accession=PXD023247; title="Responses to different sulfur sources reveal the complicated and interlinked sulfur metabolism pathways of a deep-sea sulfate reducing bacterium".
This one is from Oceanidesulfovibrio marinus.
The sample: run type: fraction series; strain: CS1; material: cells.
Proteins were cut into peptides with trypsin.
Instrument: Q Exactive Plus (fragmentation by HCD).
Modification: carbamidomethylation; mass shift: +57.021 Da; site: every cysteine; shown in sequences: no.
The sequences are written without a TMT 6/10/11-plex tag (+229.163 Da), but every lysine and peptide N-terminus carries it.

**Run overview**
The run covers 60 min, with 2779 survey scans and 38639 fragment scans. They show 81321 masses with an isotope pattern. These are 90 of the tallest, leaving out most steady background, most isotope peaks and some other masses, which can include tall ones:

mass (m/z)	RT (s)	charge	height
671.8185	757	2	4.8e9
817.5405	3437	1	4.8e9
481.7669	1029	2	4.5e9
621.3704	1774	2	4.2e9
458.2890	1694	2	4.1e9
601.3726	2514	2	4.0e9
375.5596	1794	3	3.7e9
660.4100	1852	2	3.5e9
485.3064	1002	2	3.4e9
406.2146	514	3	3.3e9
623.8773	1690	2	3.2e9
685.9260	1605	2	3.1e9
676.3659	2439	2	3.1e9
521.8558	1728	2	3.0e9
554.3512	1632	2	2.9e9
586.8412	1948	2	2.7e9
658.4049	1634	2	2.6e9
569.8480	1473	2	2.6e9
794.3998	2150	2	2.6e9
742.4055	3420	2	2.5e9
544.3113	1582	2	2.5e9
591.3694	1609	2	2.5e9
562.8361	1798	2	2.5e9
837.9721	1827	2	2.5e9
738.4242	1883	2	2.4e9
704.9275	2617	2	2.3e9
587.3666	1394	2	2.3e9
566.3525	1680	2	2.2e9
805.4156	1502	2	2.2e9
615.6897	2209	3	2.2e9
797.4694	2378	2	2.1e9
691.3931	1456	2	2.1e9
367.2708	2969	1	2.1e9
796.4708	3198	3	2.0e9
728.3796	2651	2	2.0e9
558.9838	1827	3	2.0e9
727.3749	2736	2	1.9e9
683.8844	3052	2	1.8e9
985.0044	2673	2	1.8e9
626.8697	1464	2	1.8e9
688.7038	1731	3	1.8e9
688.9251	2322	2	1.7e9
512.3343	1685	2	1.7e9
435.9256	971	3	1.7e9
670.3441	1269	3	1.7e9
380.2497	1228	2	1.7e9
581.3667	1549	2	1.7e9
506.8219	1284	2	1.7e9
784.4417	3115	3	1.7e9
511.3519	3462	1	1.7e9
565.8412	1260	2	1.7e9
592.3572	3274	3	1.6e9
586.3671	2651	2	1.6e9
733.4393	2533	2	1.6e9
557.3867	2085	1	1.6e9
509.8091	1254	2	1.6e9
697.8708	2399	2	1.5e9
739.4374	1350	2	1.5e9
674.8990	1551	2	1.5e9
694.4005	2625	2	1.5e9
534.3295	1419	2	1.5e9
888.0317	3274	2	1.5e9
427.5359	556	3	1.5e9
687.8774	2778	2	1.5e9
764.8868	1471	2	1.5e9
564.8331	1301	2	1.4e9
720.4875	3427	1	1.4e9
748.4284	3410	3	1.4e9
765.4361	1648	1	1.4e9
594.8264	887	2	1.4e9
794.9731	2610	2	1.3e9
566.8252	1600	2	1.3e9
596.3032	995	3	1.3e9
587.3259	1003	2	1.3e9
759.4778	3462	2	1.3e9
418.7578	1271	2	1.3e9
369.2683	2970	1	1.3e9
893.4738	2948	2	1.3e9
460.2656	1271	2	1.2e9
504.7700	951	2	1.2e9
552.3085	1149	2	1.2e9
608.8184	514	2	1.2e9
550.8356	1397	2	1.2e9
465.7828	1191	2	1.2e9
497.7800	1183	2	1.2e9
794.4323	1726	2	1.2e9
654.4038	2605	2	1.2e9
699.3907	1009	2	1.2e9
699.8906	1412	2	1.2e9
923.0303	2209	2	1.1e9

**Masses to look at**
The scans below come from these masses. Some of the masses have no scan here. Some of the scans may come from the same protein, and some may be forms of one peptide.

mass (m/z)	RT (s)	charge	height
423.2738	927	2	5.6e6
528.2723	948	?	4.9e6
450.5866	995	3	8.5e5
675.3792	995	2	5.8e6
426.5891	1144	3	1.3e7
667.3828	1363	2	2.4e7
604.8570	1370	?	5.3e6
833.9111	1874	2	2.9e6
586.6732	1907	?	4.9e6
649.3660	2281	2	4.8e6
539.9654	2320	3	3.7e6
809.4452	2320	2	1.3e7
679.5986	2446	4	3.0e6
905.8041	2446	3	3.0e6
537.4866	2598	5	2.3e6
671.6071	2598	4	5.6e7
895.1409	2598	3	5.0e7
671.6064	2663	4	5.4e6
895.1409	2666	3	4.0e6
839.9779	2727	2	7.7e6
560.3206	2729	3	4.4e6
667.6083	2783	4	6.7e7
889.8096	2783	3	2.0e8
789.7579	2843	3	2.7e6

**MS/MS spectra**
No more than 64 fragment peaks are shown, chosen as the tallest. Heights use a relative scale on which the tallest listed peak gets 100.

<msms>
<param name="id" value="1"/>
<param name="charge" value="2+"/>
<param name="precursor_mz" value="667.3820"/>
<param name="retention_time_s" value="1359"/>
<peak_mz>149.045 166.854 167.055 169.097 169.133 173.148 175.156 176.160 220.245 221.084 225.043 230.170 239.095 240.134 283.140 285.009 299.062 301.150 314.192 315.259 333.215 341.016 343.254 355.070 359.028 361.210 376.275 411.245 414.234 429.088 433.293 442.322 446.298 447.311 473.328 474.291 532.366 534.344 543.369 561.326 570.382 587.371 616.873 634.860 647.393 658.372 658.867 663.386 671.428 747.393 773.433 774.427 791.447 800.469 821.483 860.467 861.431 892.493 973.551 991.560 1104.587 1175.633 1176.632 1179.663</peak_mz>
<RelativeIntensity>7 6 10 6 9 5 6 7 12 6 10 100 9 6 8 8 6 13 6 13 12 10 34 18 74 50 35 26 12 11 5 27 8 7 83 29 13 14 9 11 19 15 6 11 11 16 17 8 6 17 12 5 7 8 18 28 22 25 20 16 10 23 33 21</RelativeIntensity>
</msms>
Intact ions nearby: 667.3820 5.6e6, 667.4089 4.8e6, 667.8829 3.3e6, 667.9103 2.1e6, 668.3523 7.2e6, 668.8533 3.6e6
Putative peptide: MISGENPK
Posterior probability: 0.99
Explained peaks:
376.275  y1
473.328  y2
587.371  y3
773.433  y5
860.467  y6
973.551  y7
361.210  b1
474.291  b2
561.326  b3
747.393  b5
861.431  b6
333.215  a1
446.298  a2
658.372  precursor-18^2
658.867  precursor-17^2
230.170  whole tag
Likely interfering peptide: LVTQESAK [z=2] - b2 442.322, y2 447.311, y3 534.344, b3 543.369, y4 663.386, b4 671.428, y5 791.447, b5 800.469, y6 892.493, y7 991.560

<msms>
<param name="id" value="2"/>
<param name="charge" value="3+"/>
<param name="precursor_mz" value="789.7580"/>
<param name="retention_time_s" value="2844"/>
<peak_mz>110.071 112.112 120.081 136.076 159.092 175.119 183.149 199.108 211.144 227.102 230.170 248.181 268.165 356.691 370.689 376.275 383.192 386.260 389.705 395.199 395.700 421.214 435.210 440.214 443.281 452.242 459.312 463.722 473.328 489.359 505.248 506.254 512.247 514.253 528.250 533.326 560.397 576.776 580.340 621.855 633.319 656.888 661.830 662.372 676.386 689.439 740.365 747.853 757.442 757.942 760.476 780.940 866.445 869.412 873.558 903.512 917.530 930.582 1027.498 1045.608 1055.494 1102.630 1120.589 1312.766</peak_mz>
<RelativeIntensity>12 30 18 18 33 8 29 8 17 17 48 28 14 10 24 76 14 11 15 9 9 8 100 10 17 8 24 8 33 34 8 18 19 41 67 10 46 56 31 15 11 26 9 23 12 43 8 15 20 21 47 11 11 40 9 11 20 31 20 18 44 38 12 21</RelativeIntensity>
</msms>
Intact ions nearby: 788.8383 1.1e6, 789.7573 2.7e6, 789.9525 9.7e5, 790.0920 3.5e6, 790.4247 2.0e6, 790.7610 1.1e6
Putative peptide: NVHCEWPLGN[+0.9840]GLAEALK
Posterior probability: 0.99
Explained peaks:
376.275  y1
489.359  y2
560.397  y3
689.439  y4
760.476  y5
873.558  y6
930.582  y7
1045.608  y8
1102.630  y9
1312.766  y11
656.888  y11^2
443.281  b2
580.340  b3
740.365  b4
370.689  b4^2
869.412  b5
435.210  b5^2
1055.494  b6
528.250  b6^2
576.776  b7^2
633.319  b8^2
661.830  b9^2
747.853  b11^2
1027.498  a6
183.149  internal-PL-28
211.144  internal-PL
268.165  internal-PLG
383.192  internal-PLGN[+0.9840]
440.214  internal-PLGN[+0.9840]G
110.071  immonium H
159.092  immonium W
230.170  whole tag

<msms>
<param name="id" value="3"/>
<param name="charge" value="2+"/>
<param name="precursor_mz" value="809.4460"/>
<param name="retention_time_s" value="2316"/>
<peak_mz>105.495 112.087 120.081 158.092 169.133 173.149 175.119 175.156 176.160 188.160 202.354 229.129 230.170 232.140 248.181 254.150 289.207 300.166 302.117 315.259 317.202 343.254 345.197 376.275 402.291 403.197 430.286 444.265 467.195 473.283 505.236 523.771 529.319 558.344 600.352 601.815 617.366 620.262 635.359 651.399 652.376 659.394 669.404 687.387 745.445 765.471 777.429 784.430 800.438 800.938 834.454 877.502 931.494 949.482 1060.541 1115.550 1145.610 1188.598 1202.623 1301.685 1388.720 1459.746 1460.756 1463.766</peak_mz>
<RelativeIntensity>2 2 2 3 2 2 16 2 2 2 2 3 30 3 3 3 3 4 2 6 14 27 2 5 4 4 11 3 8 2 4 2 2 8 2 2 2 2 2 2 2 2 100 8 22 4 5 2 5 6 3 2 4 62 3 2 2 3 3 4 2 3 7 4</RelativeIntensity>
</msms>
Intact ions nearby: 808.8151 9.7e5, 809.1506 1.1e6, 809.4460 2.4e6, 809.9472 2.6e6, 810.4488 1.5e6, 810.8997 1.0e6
Putative peptide: SIQEFDPVGVAAR
Posterior probability: 0.99
Explained peaks:
175.119  y1
473.283  y5
669.404  y7
784.430  y8
931.494  y9
1060.541  y10
1188.598  y11
317.202  b1
430.286  b2
558.344  b3
687.387  b4
834.454  b5
949.482  b6
1145.610  b8
1202.623  b9
1301.685  b10
158.092  y1-17
229.129  y2-17
300.166  y3-17
652.376  y7-17
289.207  a1
402.291  a2
659.394  a4
800.438  precursor-18^2
254.150  internal-PVG
112.087  immonium R-17
120.081  immonium F
230.170  whole tag
800.938  precursor-18^2 13C

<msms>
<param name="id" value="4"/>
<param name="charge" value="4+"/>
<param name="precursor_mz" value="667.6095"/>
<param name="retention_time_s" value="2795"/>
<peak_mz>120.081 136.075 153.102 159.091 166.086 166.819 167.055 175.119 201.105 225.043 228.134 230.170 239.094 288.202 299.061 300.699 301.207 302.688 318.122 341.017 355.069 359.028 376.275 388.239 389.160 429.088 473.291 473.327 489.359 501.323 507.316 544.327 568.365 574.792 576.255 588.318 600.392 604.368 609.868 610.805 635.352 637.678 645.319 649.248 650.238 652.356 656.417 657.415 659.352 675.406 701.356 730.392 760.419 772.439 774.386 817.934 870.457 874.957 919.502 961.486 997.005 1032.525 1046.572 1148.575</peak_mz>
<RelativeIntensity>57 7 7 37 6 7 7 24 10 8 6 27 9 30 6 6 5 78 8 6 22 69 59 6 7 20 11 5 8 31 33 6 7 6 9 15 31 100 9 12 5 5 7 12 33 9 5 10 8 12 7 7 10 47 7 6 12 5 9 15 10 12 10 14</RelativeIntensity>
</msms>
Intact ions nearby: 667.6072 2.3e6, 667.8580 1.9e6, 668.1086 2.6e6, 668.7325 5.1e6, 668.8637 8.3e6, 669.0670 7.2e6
Putative peptide: ASLVGDFNDWDKDAAPMK
Posterior probability: 0.99
Explained peaks:
376.275  y1
507.316  y2
604.368  y3
302.688  y3^2
675.406  y4
609.868  y7^2
760.419  y9^2
817.934  y10^2
874.957  y11^2
301.207  b1
388.239  b2
501.323  b3
600.392  b4
657.415  b5
772.439  b6
919.502  b7
1148.575  b9
961.486  b13^2
997.005  b14^2
1032.525  b15^2
473.327  a3
473.291  internal-DK
544.327  internal-KDA
588.318  internal-DKD
659.352  internal-DKDA
120.081  immonium F
159.091  immonium W
230.170  whole tag

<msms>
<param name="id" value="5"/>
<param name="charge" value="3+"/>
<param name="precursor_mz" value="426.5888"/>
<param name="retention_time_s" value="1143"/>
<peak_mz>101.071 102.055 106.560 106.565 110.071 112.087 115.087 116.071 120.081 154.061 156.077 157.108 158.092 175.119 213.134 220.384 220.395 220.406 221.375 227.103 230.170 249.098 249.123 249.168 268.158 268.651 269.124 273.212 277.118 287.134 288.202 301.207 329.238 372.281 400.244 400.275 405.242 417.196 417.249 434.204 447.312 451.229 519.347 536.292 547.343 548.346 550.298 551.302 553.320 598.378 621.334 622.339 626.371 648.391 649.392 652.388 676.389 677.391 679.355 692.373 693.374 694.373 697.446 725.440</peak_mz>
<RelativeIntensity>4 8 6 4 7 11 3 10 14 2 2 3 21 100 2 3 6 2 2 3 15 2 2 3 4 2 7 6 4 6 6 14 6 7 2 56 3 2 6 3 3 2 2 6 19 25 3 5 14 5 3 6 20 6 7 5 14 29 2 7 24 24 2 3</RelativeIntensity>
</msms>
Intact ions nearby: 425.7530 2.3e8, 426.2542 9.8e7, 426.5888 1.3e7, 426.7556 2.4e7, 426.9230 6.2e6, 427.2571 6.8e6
Putative peptide: VAPEVQHLR
Posterior probability: 0.99
Explained peaks:
175.119  y1
288.202  y2
213.134  y3^2
553.320  y4
652.388  y5
329.238  b1
400.275  b2
626.371  b4
725.440  b5
157.108  y1-18
158.092  y1-17
536.292  y4-17
268.651  y4-17^2
372.281  a2
598.378  a4
697.446  a5
227.103  internal-PE
101.071  immonium Q
102.055  immonium E
110.071  immonium H
112.087  immonium R-17
230.170  whole tag

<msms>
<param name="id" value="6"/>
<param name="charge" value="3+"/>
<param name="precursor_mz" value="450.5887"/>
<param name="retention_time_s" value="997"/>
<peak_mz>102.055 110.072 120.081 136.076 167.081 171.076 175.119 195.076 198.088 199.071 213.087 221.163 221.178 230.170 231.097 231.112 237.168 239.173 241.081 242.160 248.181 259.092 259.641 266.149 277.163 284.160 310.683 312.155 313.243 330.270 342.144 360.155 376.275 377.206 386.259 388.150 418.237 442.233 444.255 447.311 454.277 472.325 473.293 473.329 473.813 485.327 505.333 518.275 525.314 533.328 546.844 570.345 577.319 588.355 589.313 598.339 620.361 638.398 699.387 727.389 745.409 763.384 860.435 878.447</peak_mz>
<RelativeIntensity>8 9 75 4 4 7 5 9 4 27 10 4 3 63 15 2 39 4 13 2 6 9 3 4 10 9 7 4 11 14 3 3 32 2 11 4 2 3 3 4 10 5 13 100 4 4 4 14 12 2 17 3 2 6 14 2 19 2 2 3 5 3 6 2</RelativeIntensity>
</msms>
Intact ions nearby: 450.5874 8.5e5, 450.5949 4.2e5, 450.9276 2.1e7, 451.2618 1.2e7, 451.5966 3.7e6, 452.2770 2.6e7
Relative to scan 1, this peptide measures about 15.99 Da heavier. Shared peaks include scan 1's y1 and y2. Moved by the same mass: scan 1's b1 to 377.206, b3 to 577.319, b5 to 763.384.
Putative peptide: M[+15.9949]ISGENPK
Posterior probability: 0.99
Explained peaks:
376.275  y1
473.329  y2
237.168  y2^2
377.206  b1
577.319  b3
763.384  b5
570.345  y3-17
699.387  y4-17
102.055  immonium E
230.170  whole tag

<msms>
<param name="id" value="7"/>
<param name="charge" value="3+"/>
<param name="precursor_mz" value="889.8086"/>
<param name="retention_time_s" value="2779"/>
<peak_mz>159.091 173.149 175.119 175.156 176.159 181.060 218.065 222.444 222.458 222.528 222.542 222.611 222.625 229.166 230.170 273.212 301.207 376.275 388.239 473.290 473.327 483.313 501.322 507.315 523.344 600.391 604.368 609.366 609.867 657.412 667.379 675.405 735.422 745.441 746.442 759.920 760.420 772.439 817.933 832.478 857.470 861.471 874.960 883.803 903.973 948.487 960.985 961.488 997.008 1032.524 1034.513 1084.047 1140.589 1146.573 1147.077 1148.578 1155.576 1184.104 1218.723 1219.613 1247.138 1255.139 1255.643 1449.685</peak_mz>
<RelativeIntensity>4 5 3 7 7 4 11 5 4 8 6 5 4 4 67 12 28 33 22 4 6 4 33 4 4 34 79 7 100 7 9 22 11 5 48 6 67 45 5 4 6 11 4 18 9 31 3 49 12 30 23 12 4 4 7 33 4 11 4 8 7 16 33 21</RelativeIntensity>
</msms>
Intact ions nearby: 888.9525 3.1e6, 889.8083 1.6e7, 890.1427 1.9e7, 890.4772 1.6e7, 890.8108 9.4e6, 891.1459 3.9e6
Same neutral mass as scan 4, in a different charge state and at about the same time. Shared peaks include scan 4's y1, y2, y3, y4, y7^2, y9^2, y10^2 and y11^2.
Putative peptide: ASLVGDFNDWDKDAAPMK
Posterior probability: 0.99
Explained peaks:
376.275  y1
507.315  y2
604.368  y3
675.405  y4
746.442  y5
861.471  y6
1218.723  y7
609.867  y7^2
667.379  y8^2
760.420  y9^2
817.933  y10^2
874.960  y11^2
948.487  y12^2
1034.513  y14^2
1084.047  y15^2
1140.589  y16^2
1184.104  y17^2
301.207  b1
388.239  b2
501.322  b3
600.391  b4
657.412  b5
772.439  b6
1148.578  b9
1449.685  b11
903.973  b12^2
961.488  b13^2
997.008  b14^2
1032.524  b15^2
1146.573  b17^2
483.313  b3-18
273.212  a1
473.327  a3
883.803  precursor-18^3
473.290  internal-DK
159.091  immonium W
230.170  whole tag
1147.077  b17^2 13C

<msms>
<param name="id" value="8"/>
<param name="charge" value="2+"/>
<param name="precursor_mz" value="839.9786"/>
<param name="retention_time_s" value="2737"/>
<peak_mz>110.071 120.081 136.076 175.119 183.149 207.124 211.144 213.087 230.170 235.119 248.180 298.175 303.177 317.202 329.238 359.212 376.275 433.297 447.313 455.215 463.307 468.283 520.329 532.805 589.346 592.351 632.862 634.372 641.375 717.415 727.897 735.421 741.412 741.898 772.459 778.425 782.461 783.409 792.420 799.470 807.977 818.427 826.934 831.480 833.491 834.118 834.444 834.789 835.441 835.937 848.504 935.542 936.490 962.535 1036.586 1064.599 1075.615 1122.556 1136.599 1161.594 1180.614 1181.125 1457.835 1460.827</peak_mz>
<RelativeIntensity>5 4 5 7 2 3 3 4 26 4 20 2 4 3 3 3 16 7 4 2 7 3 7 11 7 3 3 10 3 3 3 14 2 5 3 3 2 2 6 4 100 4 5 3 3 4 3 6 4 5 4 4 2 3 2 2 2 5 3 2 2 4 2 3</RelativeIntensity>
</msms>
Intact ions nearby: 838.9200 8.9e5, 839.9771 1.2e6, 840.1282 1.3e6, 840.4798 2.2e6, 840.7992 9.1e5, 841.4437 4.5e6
Putative peptide: M[+15.9949]NLLEQLESK
Posterior probability: 0.90
Explained peaks:
376.275  y1
463.307  y2
592.351  y3
833.491  y5
962.535  y6
1075.615  y7
717.415  b4
782.461  b5-64
807.977  precursor-64^2
230.170  whole tag

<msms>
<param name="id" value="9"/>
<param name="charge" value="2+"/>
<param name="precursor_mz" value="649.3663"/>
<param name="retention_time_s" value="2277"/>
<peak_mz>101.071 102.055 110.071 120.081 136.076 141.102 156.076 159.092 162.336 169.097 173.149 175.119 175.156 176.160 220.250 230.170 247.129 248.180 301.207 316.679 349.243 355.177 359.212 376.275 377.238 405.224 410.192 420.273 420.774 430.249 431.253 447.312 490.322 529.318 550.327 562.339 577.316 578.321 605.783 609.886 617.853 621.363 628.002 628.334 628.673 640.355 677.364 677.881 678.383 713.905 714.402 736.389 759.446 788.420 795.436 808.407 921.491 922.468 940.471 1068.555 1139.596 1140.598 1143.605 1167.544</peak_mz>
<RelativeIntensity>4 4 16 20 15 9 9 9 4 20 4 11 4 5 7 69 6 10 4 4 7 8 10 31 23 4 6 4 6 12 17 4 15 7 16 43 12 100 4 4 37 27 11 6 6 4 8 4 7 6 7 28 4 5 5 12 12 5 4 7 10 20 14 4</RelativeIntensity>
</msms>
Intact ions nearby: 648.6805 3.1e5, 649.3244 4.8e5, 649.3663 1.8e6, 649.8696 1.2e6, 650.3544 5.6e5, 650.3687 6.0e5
Putative peptide: FLMDGEK
Posterior probability: 0.99
Explained peaks:
376.275  y1
562.339  y3
677.364  y4
808.407  y5
921.491  y6
377.238  b1
490.322  b2
621.363  b3
736.389  b4
349.243  a1
640.355  precursor-18^2
102.055  immonium E
120.081  immonium F
230.170  whole tag

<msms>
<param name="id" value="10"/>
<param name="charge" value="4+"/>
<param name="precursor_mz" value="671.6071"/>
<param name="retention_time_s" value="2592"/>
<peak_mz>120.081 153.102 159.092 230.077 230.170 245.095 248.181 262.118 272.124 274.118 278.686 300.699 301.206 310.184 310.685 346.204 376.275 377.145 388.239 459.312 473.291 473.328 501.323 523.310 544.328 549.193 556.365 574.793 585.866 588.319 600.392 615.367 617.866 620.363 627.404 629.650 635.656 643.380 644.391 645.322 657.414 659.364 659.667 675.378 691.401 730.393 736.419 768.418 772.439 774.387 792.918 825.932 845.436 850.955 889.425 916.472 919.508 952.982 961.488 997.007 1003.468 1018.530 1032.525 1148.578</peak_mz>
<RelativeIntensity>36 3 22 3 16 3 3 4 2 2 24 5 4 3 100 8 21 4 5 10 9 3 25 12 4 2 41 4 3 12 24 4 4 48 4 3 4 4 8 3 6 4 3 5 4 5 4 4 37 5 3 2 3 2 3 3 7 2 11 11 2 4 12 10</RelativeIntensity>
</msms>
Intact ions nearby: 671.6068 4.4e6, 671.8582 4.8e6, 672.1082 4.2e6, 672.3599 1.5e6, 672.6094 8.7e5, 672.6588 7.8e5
Compared with scan 4, the neutral mass is about 15.99 Da heavier. The peaks in common include that scan's b5, b6, b7, b9, b13^2, b14^2, b15^2 and y1. Moved by the same mass, divided by the ion's charge: that scan's y2 to 523.310, y3 to 620.363, y3^2 to 310.685, y4 to 691.401, y7^2 to 617.866.
Putative peptide: ASLVGDFNDWDKDAAPM[+15.9949]K
Posterior probability: 0.99
Explained peaks:
376.275  y1
523.310  y2
620.363  y3
310.685  y3^2
691.401  y4
346.204  y4^2
617.866  y7^2
675.378  y8^2
768.418  y9^2
825.932  y10^2
574.793  y16^4
301.206  b1
388.239  b2
501.323  b3
600.392  b4
657.414  b5
772.439  b6
919.508  b7
1148.578  b9
961.488  b13^2
997.007  b14^2
1032.525  b15^2
459.312  y2-64
556.365  y3-64
278.686  y3-64^2
627.404  y4-64
585.866  y7-64^2
643.380  y8-64^2
736.419  y9-64^2
952.982  b13-17^2
473.328  a3
230.077  internal-ND
245.095  internal-PM[+15.9949]
262.118  internal-FN
272.124  internal-VGD
377.145  internal-DFN
473.291  internal-DK
544.328  internal-KDA
588.319  internal-DKD
615.367  internal-KDAA
120.081  immonium F
159.092  immonium W
230.170  whole tag

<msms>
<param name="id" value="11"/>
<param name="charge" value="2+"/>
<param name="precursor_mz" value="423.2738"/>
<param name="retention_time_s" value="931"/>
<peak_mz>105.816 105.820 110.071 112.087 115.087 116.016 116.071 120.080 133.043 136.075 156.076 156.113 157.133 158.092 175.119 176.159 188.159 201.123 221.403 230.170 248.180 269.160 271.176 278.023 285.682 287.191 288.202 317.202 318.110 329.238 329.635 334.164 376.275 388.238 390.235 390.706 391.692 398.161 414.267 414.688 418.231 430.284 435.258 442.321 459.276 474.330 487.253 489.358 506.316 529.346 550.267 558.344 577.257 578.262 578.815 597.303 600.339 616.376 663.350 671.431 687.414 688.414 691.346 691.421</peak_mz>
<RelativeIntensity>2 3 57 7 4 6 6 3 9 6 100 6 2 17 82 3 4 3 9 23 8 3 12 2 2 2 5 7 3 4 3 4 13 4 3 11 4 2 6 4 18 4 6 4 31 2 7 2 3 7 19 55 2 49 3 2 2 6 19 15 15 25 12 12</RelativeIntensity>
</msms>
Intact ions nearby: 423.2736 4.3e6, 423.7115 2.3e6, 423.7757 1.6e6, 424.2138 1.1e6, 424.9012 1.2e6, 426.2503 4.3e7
Putative peptide: unassigned

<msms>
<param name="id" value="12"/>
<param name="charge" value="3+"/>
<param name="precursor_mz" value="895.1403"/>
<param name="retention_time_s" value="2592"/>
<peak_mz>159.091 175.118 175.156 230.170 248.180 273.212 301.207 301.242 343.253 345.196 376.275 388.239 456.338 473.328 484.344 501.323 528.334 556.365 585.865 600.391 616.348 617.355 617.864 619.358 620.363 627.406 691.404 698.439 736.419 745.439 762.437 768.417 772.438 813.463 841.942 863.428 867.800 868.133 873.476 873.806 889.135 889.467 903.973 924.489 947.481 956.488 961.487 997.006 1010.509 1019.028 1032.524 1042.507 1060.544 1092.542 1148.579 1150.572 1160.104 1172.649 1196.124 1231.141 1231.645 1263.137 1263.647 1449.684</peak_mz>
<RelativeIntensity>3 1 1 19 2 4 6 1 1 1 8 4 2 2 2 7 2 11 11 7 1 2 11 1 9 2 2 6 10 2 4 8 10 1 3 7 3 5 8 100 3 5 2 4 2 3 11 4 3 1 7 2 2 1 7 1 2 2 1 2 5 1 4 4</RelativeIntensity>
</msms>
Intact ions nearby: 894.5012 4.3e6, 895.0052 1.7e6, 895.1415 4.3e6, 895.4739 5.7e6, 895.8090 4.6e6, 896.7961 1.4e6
Same neutral mass as scan 10, at another charge and at about the same time. Recurring here: that scan's b13^2, b14^2, b15^2, y1, y3, y4, y7^2 and y9^2.
Putative peptide: ASLVGDFNDWDKDAAPM[+15.9949]K
Posterior probability: 0.99
Explained peaks:
376.275  y1
620.363  y3
691.404  y4
762.437  y5
617.864  y7^2
768.417  y9^2
956.488  y12^2
1042.507  y14^2
301.207  b1
388.239  b2
501.323  b3
600.391  b4
772.438  b6
1148.579  b9
1449.684  b11
903.973  b12^2
961.487  b13^2
997.006  b14^2
1032.524  b15^2
556.365  y3-64
627.406  y4-64
698.439  y5-64
813.463  y6-64
585.865  y7-64^2
736.419  y9-64^2
924.489  y12-64^2
947.481  y12-18^2
1010.509  y14-64^2
273.212  a1
473.328  a3
873.806  precursor-64^3
889.135  precursor-18^3
889.467  precursor-17^3
159.091  immonium W
230.170  whole tag

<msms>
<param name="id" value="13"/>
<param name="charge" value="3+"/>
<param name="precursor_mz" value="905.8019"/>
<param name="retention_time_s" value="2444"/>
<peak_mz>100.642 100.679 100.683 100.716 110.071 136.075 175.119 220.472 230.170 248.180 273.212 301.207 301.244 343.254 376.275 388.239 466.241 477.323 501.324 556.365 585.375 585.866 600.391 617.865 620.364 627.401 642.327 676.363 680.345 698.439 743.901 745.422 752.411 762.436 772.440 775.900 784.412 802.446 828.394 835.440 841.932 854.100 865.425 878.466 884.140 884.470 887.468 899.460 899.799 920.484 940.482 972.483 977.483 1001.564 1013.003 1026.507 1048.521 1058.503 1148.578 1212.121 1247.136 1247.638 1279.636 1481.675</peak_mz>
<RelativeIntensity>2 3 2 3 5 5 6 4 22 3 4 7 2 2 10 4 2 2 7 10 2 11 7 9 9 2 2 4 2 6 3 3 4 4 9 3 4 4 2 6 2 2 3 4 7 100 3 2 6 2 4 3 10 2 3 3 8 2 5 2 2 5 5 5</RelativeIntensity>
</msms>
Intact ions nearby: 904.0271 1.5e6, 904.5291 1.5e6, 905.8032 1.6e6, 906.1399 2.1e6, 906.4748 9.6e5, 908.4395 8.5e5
Relative to scan 10, this peptide measures about 31.98 Da heavier. Recurring here: scan 10's b2, b3, b4, b6, b9, y1, y3 and y7^2. Shifted by that mass, divided by the ion's charge: that scan's b13^2 to 977.483, b14^2 to 1013.003, b15^2 to 1048.521, y9^2 to 784.412, y10^2 to 841.932.
Putative peptide: ASLVGDFNDW[+31.9898]DKDAAPM[+15.9949]K
Posterior probability: 0.85
Alternatives: other (prob. 0.15)
Explained peaks:
376.275  y1
620.364  y3
762.436  y5
617.865  y7^2
784.412  y9^2
841.932  y10^2
972.483  y12^2
1058.503  y14^2
301.207  b1
388.239  b2
501.324  b3
600.391  b4
772.440  b6
1148.578  b9
1481.675  b11
977.483  b13^2
1013.003  b14^2
1048.521  b15^2
556.365  y3-64
627.401  y4-64
698.439  y5-64
585.866  y7-64^2
752.411  y9-64^2
775.900  y9-17^2
940.482  y12-64^2
1026.507  y14-64^2
273.212  a1
884.470  precursor-64^3
899.799  precursor-18^3
230.170  whole tag

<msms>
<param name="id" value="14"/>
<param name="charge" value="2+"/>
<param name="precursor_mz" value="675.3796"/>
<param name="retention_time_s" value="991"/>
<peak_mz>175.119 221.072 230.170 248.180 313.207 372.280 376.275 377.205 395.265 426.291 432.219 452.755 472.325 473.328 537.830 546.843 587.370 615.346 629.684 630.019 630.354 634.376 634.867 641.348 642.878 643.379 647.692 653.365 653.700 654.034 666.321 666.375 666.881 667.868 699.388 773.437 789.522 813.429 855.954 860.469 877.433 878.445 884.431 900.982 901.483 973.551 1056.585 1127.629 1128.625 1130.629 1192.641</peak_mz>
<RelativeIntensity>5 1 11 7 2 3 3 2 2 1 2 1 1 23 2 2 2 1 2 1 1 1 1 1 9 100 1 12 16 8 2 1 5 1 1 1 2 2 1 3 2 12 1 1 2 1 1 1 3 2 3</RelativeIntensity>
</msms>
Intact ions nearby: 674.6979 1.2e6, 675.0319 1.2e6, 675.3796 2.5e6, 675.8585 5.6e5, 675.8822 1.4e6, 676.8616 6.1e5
The same neutral mass as scan 6, at another charge and at about the same time. The peaks in common include that scan's b1, y1 and y2.
Putative peptide: M[+15.9949]ISGENPK
Posterior probability: 0.90
Explained peaks:
376.275  y1
473.328  y2
587.370  y3
773.437  y5
860.469  y6
973.551  y7
377.205  b1
877.433  b6
699.388  y4-17
426.291  b2-64
813.429  b6-64
643.379  precursor-64^2
666.375  precursor-18^2
230.170  whole tag

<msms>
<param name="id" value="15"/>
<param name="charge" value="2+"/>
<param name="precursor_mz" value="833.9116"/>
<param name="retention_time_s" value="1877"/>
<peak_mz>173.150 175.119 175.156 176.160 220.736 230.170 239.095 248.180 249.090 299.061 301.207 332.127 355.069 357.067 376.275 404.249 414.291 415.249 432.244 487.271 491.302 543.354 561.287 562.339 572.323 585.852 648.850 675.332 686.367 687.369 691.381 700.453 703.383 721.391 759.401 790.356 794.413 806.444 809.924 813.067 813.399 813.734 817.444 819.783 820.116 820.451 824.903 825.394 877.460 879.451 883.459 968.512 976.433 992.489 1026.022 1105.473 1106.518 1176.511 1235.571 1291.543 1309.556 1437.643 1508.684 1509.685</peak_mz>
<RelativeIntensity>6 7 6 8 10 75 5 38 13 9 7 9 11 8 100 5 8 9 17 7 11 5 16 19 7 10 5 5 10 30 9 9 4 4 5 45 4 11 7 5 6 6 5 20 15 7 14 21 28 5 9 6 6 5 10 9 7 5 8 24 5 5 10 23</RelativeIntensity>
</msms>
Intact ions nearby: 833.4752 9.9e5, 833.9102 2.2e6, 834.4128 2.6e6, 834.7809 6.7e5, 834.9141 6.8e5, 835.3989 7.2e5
Putative peptide: W[+15.9949]ENDWEADK
Posterior probability: 0.90
Explained peaks:
376.275  y1
491.302  y2
562.339  y3
691.381  y4
877.460  y5
992.489  y6
1235.571  y8
432.244  b1
561.287  b2
675.332  b3
790.356  b4
976.433  b5
1105.473  b6
1176.511  b7
1291.543  b8
404.249  a1
824.903  precursor-18^2
825.394  precursor-17^2
230.170  whole tag

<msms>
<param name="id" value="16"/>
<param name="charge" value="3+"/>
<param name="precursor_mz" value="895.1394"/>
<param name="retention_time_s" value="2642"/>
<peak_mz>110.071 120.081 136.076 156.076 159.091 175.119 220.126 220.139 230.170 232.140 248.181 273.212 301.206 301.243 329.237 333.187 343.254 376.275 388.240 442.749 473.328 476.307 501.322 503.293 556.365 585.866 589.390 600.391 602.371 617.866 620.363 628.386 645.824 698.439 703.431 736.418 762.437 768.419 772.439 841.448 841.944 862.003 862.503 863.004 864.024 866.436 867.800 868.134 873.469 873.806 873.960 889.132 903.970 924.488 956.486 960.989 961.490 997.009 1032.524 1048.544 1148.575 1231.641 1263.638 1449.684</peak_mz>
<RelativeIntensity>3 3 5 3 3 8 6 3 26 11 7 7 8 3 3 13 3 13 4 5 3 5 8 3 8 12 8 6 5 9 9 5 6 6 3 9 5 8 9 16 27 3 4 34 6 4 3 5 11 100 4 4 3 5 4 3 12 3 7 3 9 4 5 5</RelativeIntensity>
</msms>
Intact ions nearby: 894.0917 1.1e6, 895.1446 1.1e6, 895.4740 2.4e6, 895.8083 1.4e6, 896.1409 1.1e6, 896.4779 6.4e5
The same precursor as scan 12. Shared peaks include scan 12's b14^2, b15^2, y1, y3, y5, y7^2, y9^2 and y12^2.
Putative peptide: ASLVGDFNDWDKDAAPM[+15.9949]K
Posterior probability: 0.99
Explained peaks:
376.275  y1
620.363  y3
762.437  y5
617.866  y7^2
768.419  y9^2
956.486  y12^2
301.206  b1
388.240  b2
501.322  b3
600.391  b4
772.439  b6
1148.575  b9
1449.684  b11
903.970  b12^2
961.490  b13^2
997.009  b14^2
1032.524  b15^2
556.365  y3-64
698.439  y5-64
585.866  y7-64^2
736.418  y9-64^2
924.488  y12-64^2
273.212  a1
473.328  a3
873.806  precursor-64^3
889.132  precursor-18^3
120.081  immonium F
159.091  immonium W
230.170  whole tag

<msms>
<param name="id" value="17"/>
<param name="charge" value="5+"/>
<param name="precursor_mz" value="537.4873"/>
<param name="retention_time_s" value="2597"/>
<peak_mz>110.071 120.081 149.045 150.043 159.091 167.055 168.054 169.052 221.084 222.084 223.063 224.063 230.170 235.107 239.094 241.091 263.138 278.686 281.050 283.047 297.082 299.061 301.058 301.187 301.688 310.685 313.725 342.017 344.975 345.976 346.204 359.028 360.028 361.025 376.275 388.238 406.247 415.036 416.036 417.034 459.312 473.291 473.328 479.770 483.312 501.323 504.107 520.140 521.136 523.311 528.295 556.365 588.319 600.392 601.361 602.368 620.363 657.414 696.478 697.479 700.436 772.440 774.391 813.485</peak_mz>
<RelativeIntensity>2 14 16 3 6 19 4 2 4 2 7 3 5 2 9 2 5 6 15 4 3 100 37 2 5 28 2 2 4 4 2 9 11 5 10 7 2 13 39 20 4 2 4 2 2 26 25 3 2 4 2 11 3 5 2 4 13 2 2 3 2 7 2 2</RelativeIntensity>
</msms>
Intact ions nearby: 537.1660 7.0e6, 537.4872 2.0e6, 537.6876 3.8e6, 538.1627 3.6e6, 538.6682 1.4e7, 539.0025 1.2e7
The same neutral mass as scan 10, at another charge and at about the same time. The peaks in common include that scan's b4, b5, b6, y1, y2, y3, y3^2 and y4^2.
Putative peptide: ASLVGDFNDWDKDAAPM[+15.9949]K
Posterior probability: 0.99
Explained peaks:
376.275  y1
523.311  y2
620.363  y3
310.685  y3^2
346.204  y4^2
388.238  b2
501.323  b3
600.392  b4
657.414  b5
772.440  b6
459.312  y2-64
556.365  y3-64
278.686  y3-64^2
483.312  b3-18
473.328  a3
588.319  internal-DKD
120.081  immonium F
159.091  immonium W
230.170  whole tag

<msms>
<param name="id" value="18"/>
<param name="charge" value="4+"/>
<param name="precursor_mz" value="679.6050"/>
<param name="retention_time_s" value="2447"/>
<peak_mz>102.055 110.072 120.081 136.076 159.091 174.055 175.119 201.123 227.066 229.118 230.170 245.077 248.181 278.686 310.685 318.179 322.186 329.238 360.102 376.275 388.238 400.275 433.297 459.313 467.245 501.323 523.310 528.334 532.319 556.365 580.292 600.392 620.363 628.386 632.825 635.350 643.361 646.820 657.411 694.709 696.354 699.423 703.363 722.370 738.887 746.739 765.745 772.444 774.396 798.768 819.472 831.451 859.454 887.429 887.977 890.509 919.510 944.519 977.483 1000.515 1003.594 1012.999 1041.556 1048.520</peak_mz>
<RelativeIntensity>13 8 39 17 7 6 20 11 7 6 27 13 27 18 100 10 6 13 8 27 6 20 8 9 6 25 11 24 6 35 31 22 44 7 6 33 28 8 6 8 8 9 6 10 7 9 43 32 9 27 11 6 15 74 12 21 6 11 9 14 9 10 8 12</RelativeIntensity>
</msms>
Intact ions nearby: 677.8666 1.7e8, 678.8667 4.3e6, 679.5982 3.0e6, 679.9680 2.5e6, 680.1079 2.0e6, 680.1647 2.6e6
The same neutral mass as scan 13, in a different charge state and at about the same time. Shared peaks include scan 13's b3, b4, b6, b13^2, b14^2, b15^2, y1 and y3.
Putative peptide: ASLVGDFNDW[+31.9898]DKDAAPM[+15.9949]K
Posterior probability: 0.80
Alternatives: other (prob. 0.20)
Explained peaks:
376.275  y1
523.310  y2
620.363  y3
310.685  y3^2
388.238  b2
501.323  b3
600.392  b4
657.411  b5
772.444  b6
919.510  b7
977.483  b13^2
1012.999  b14^2
1048.520  b15^2
459.313  y2-64
556.365  y3-64
278.686  y3-64^2
859.454  y6-18
120.081  immonium F
159.091  immonium W
230.170  whole tag

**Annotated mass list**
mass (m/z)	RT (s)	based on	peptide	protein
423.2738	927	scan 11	unknown	-
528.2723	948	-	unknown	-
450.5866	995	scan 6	M[+15.9949]ISGENPK	rpoN
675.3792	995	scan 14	M[+15.9949]ISGENPK	rpoN
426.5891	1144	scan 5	VAPEVQHLR	Gfo/Idh/MocA family oxidoreductase (A0ABX6NBL5)
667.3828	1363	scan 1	MISGENPK	rpoN
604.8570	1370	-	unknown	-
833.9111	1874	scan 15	W[+15.9949]ENDWEADK	Glycoside hydrolase (A0A6P1ZKJ4)
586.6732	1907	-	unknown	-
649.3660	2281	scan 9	FLMDGEK	Glycoside hydrolase (A0A6P1ZKJ4)
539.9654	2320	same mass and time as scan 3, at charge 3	SIQEFDPVGVAAR	rpoN
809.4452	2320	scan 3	SIQEFDPVGVAAR	rpoN
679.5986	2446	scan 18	ASLVGDFNDW[+31.9898]DKDAAPM[+15.9949]K (uncertain)	Glycoside hydrolase (A0A6P1ZKJ4), if the peptide is right
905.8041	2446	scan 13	ASLVGDFNDW[+31.9898]DKDAAPM[+15.9949]K	Glycoside hydrolase (A0A6P1ZKJ4)
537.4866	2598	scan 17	ASLVGDFNDWDKDAAPM[+15.9949]K	Glycoside hydrolase (A0A6P1ZKJ4)
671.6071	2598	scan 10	ASLVGDFNDWDKDAAPM[+15.9949]K	Glycoside hydrolase (A0A6P1ZKJ4)
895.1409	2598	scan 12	ASLVGDFNDWDKDAAPM[+15.9949]K	Glycoside hydrolase (A0A6P1ZKJ4)
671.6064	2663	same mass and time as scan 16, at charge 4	ASLVGDFNDWDKDAAPM[+15.9949]K	Glycoside hydrolase (A0A6P1ZKJ4)
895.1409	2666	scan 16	ASLVGDFNDWDKDAAPM[+15.9949]K	Glycoside hydrolase (A0A6P1ZKJ4)
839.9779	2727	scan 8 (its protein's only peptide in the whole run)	M[+15.9949]NLLEQLESK	zapB (rests on one peptide)
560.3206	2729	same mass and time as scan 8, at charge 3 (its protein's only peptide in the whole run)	M[+15.9949]NLLEQLESK	zapB (rests on one peptide)
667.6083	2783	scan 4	ASLVGDFNDWDKDAAPMK	Glycoside hydrolase (A0A6P1ZKJ4)
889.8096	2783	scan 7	ASLVGDFNDWDKDAAPMK	Glycoside hydrolase (A0A6P1ZKJ4)
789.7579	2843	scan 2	NVHCEWPLGN[+0.9840]GLAEALK	Gfo/Idh/MocA family oxidoreductase (A0ABX6NBL5)

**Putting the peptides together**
- Scans 1, 3, 6 and 14: 2 peptides of RNA polymerase factor sigma-54 (rpoN, A0A6P1ZBH7). These scans cover residues 178-190 and 420-427 of its 471 residues.
- Scans 2 and 5: 2 peptides of Gfo/Idh/MocA family oxidoreductase (E8L03_03140, A0ABX6NBL5). These scans cover residues 98-114 and 134-142 of its 364 residues.
- Scans 4, 7, 9, 10, 12, 13, 15, 16 and 17: 3 peptides of Glycoside hydrolase (DQK91_09300, A0A6P1ZKJ4). These scans cover residues 31-48 and 71-86 of its 102 residues. Scan 18 may belong here too.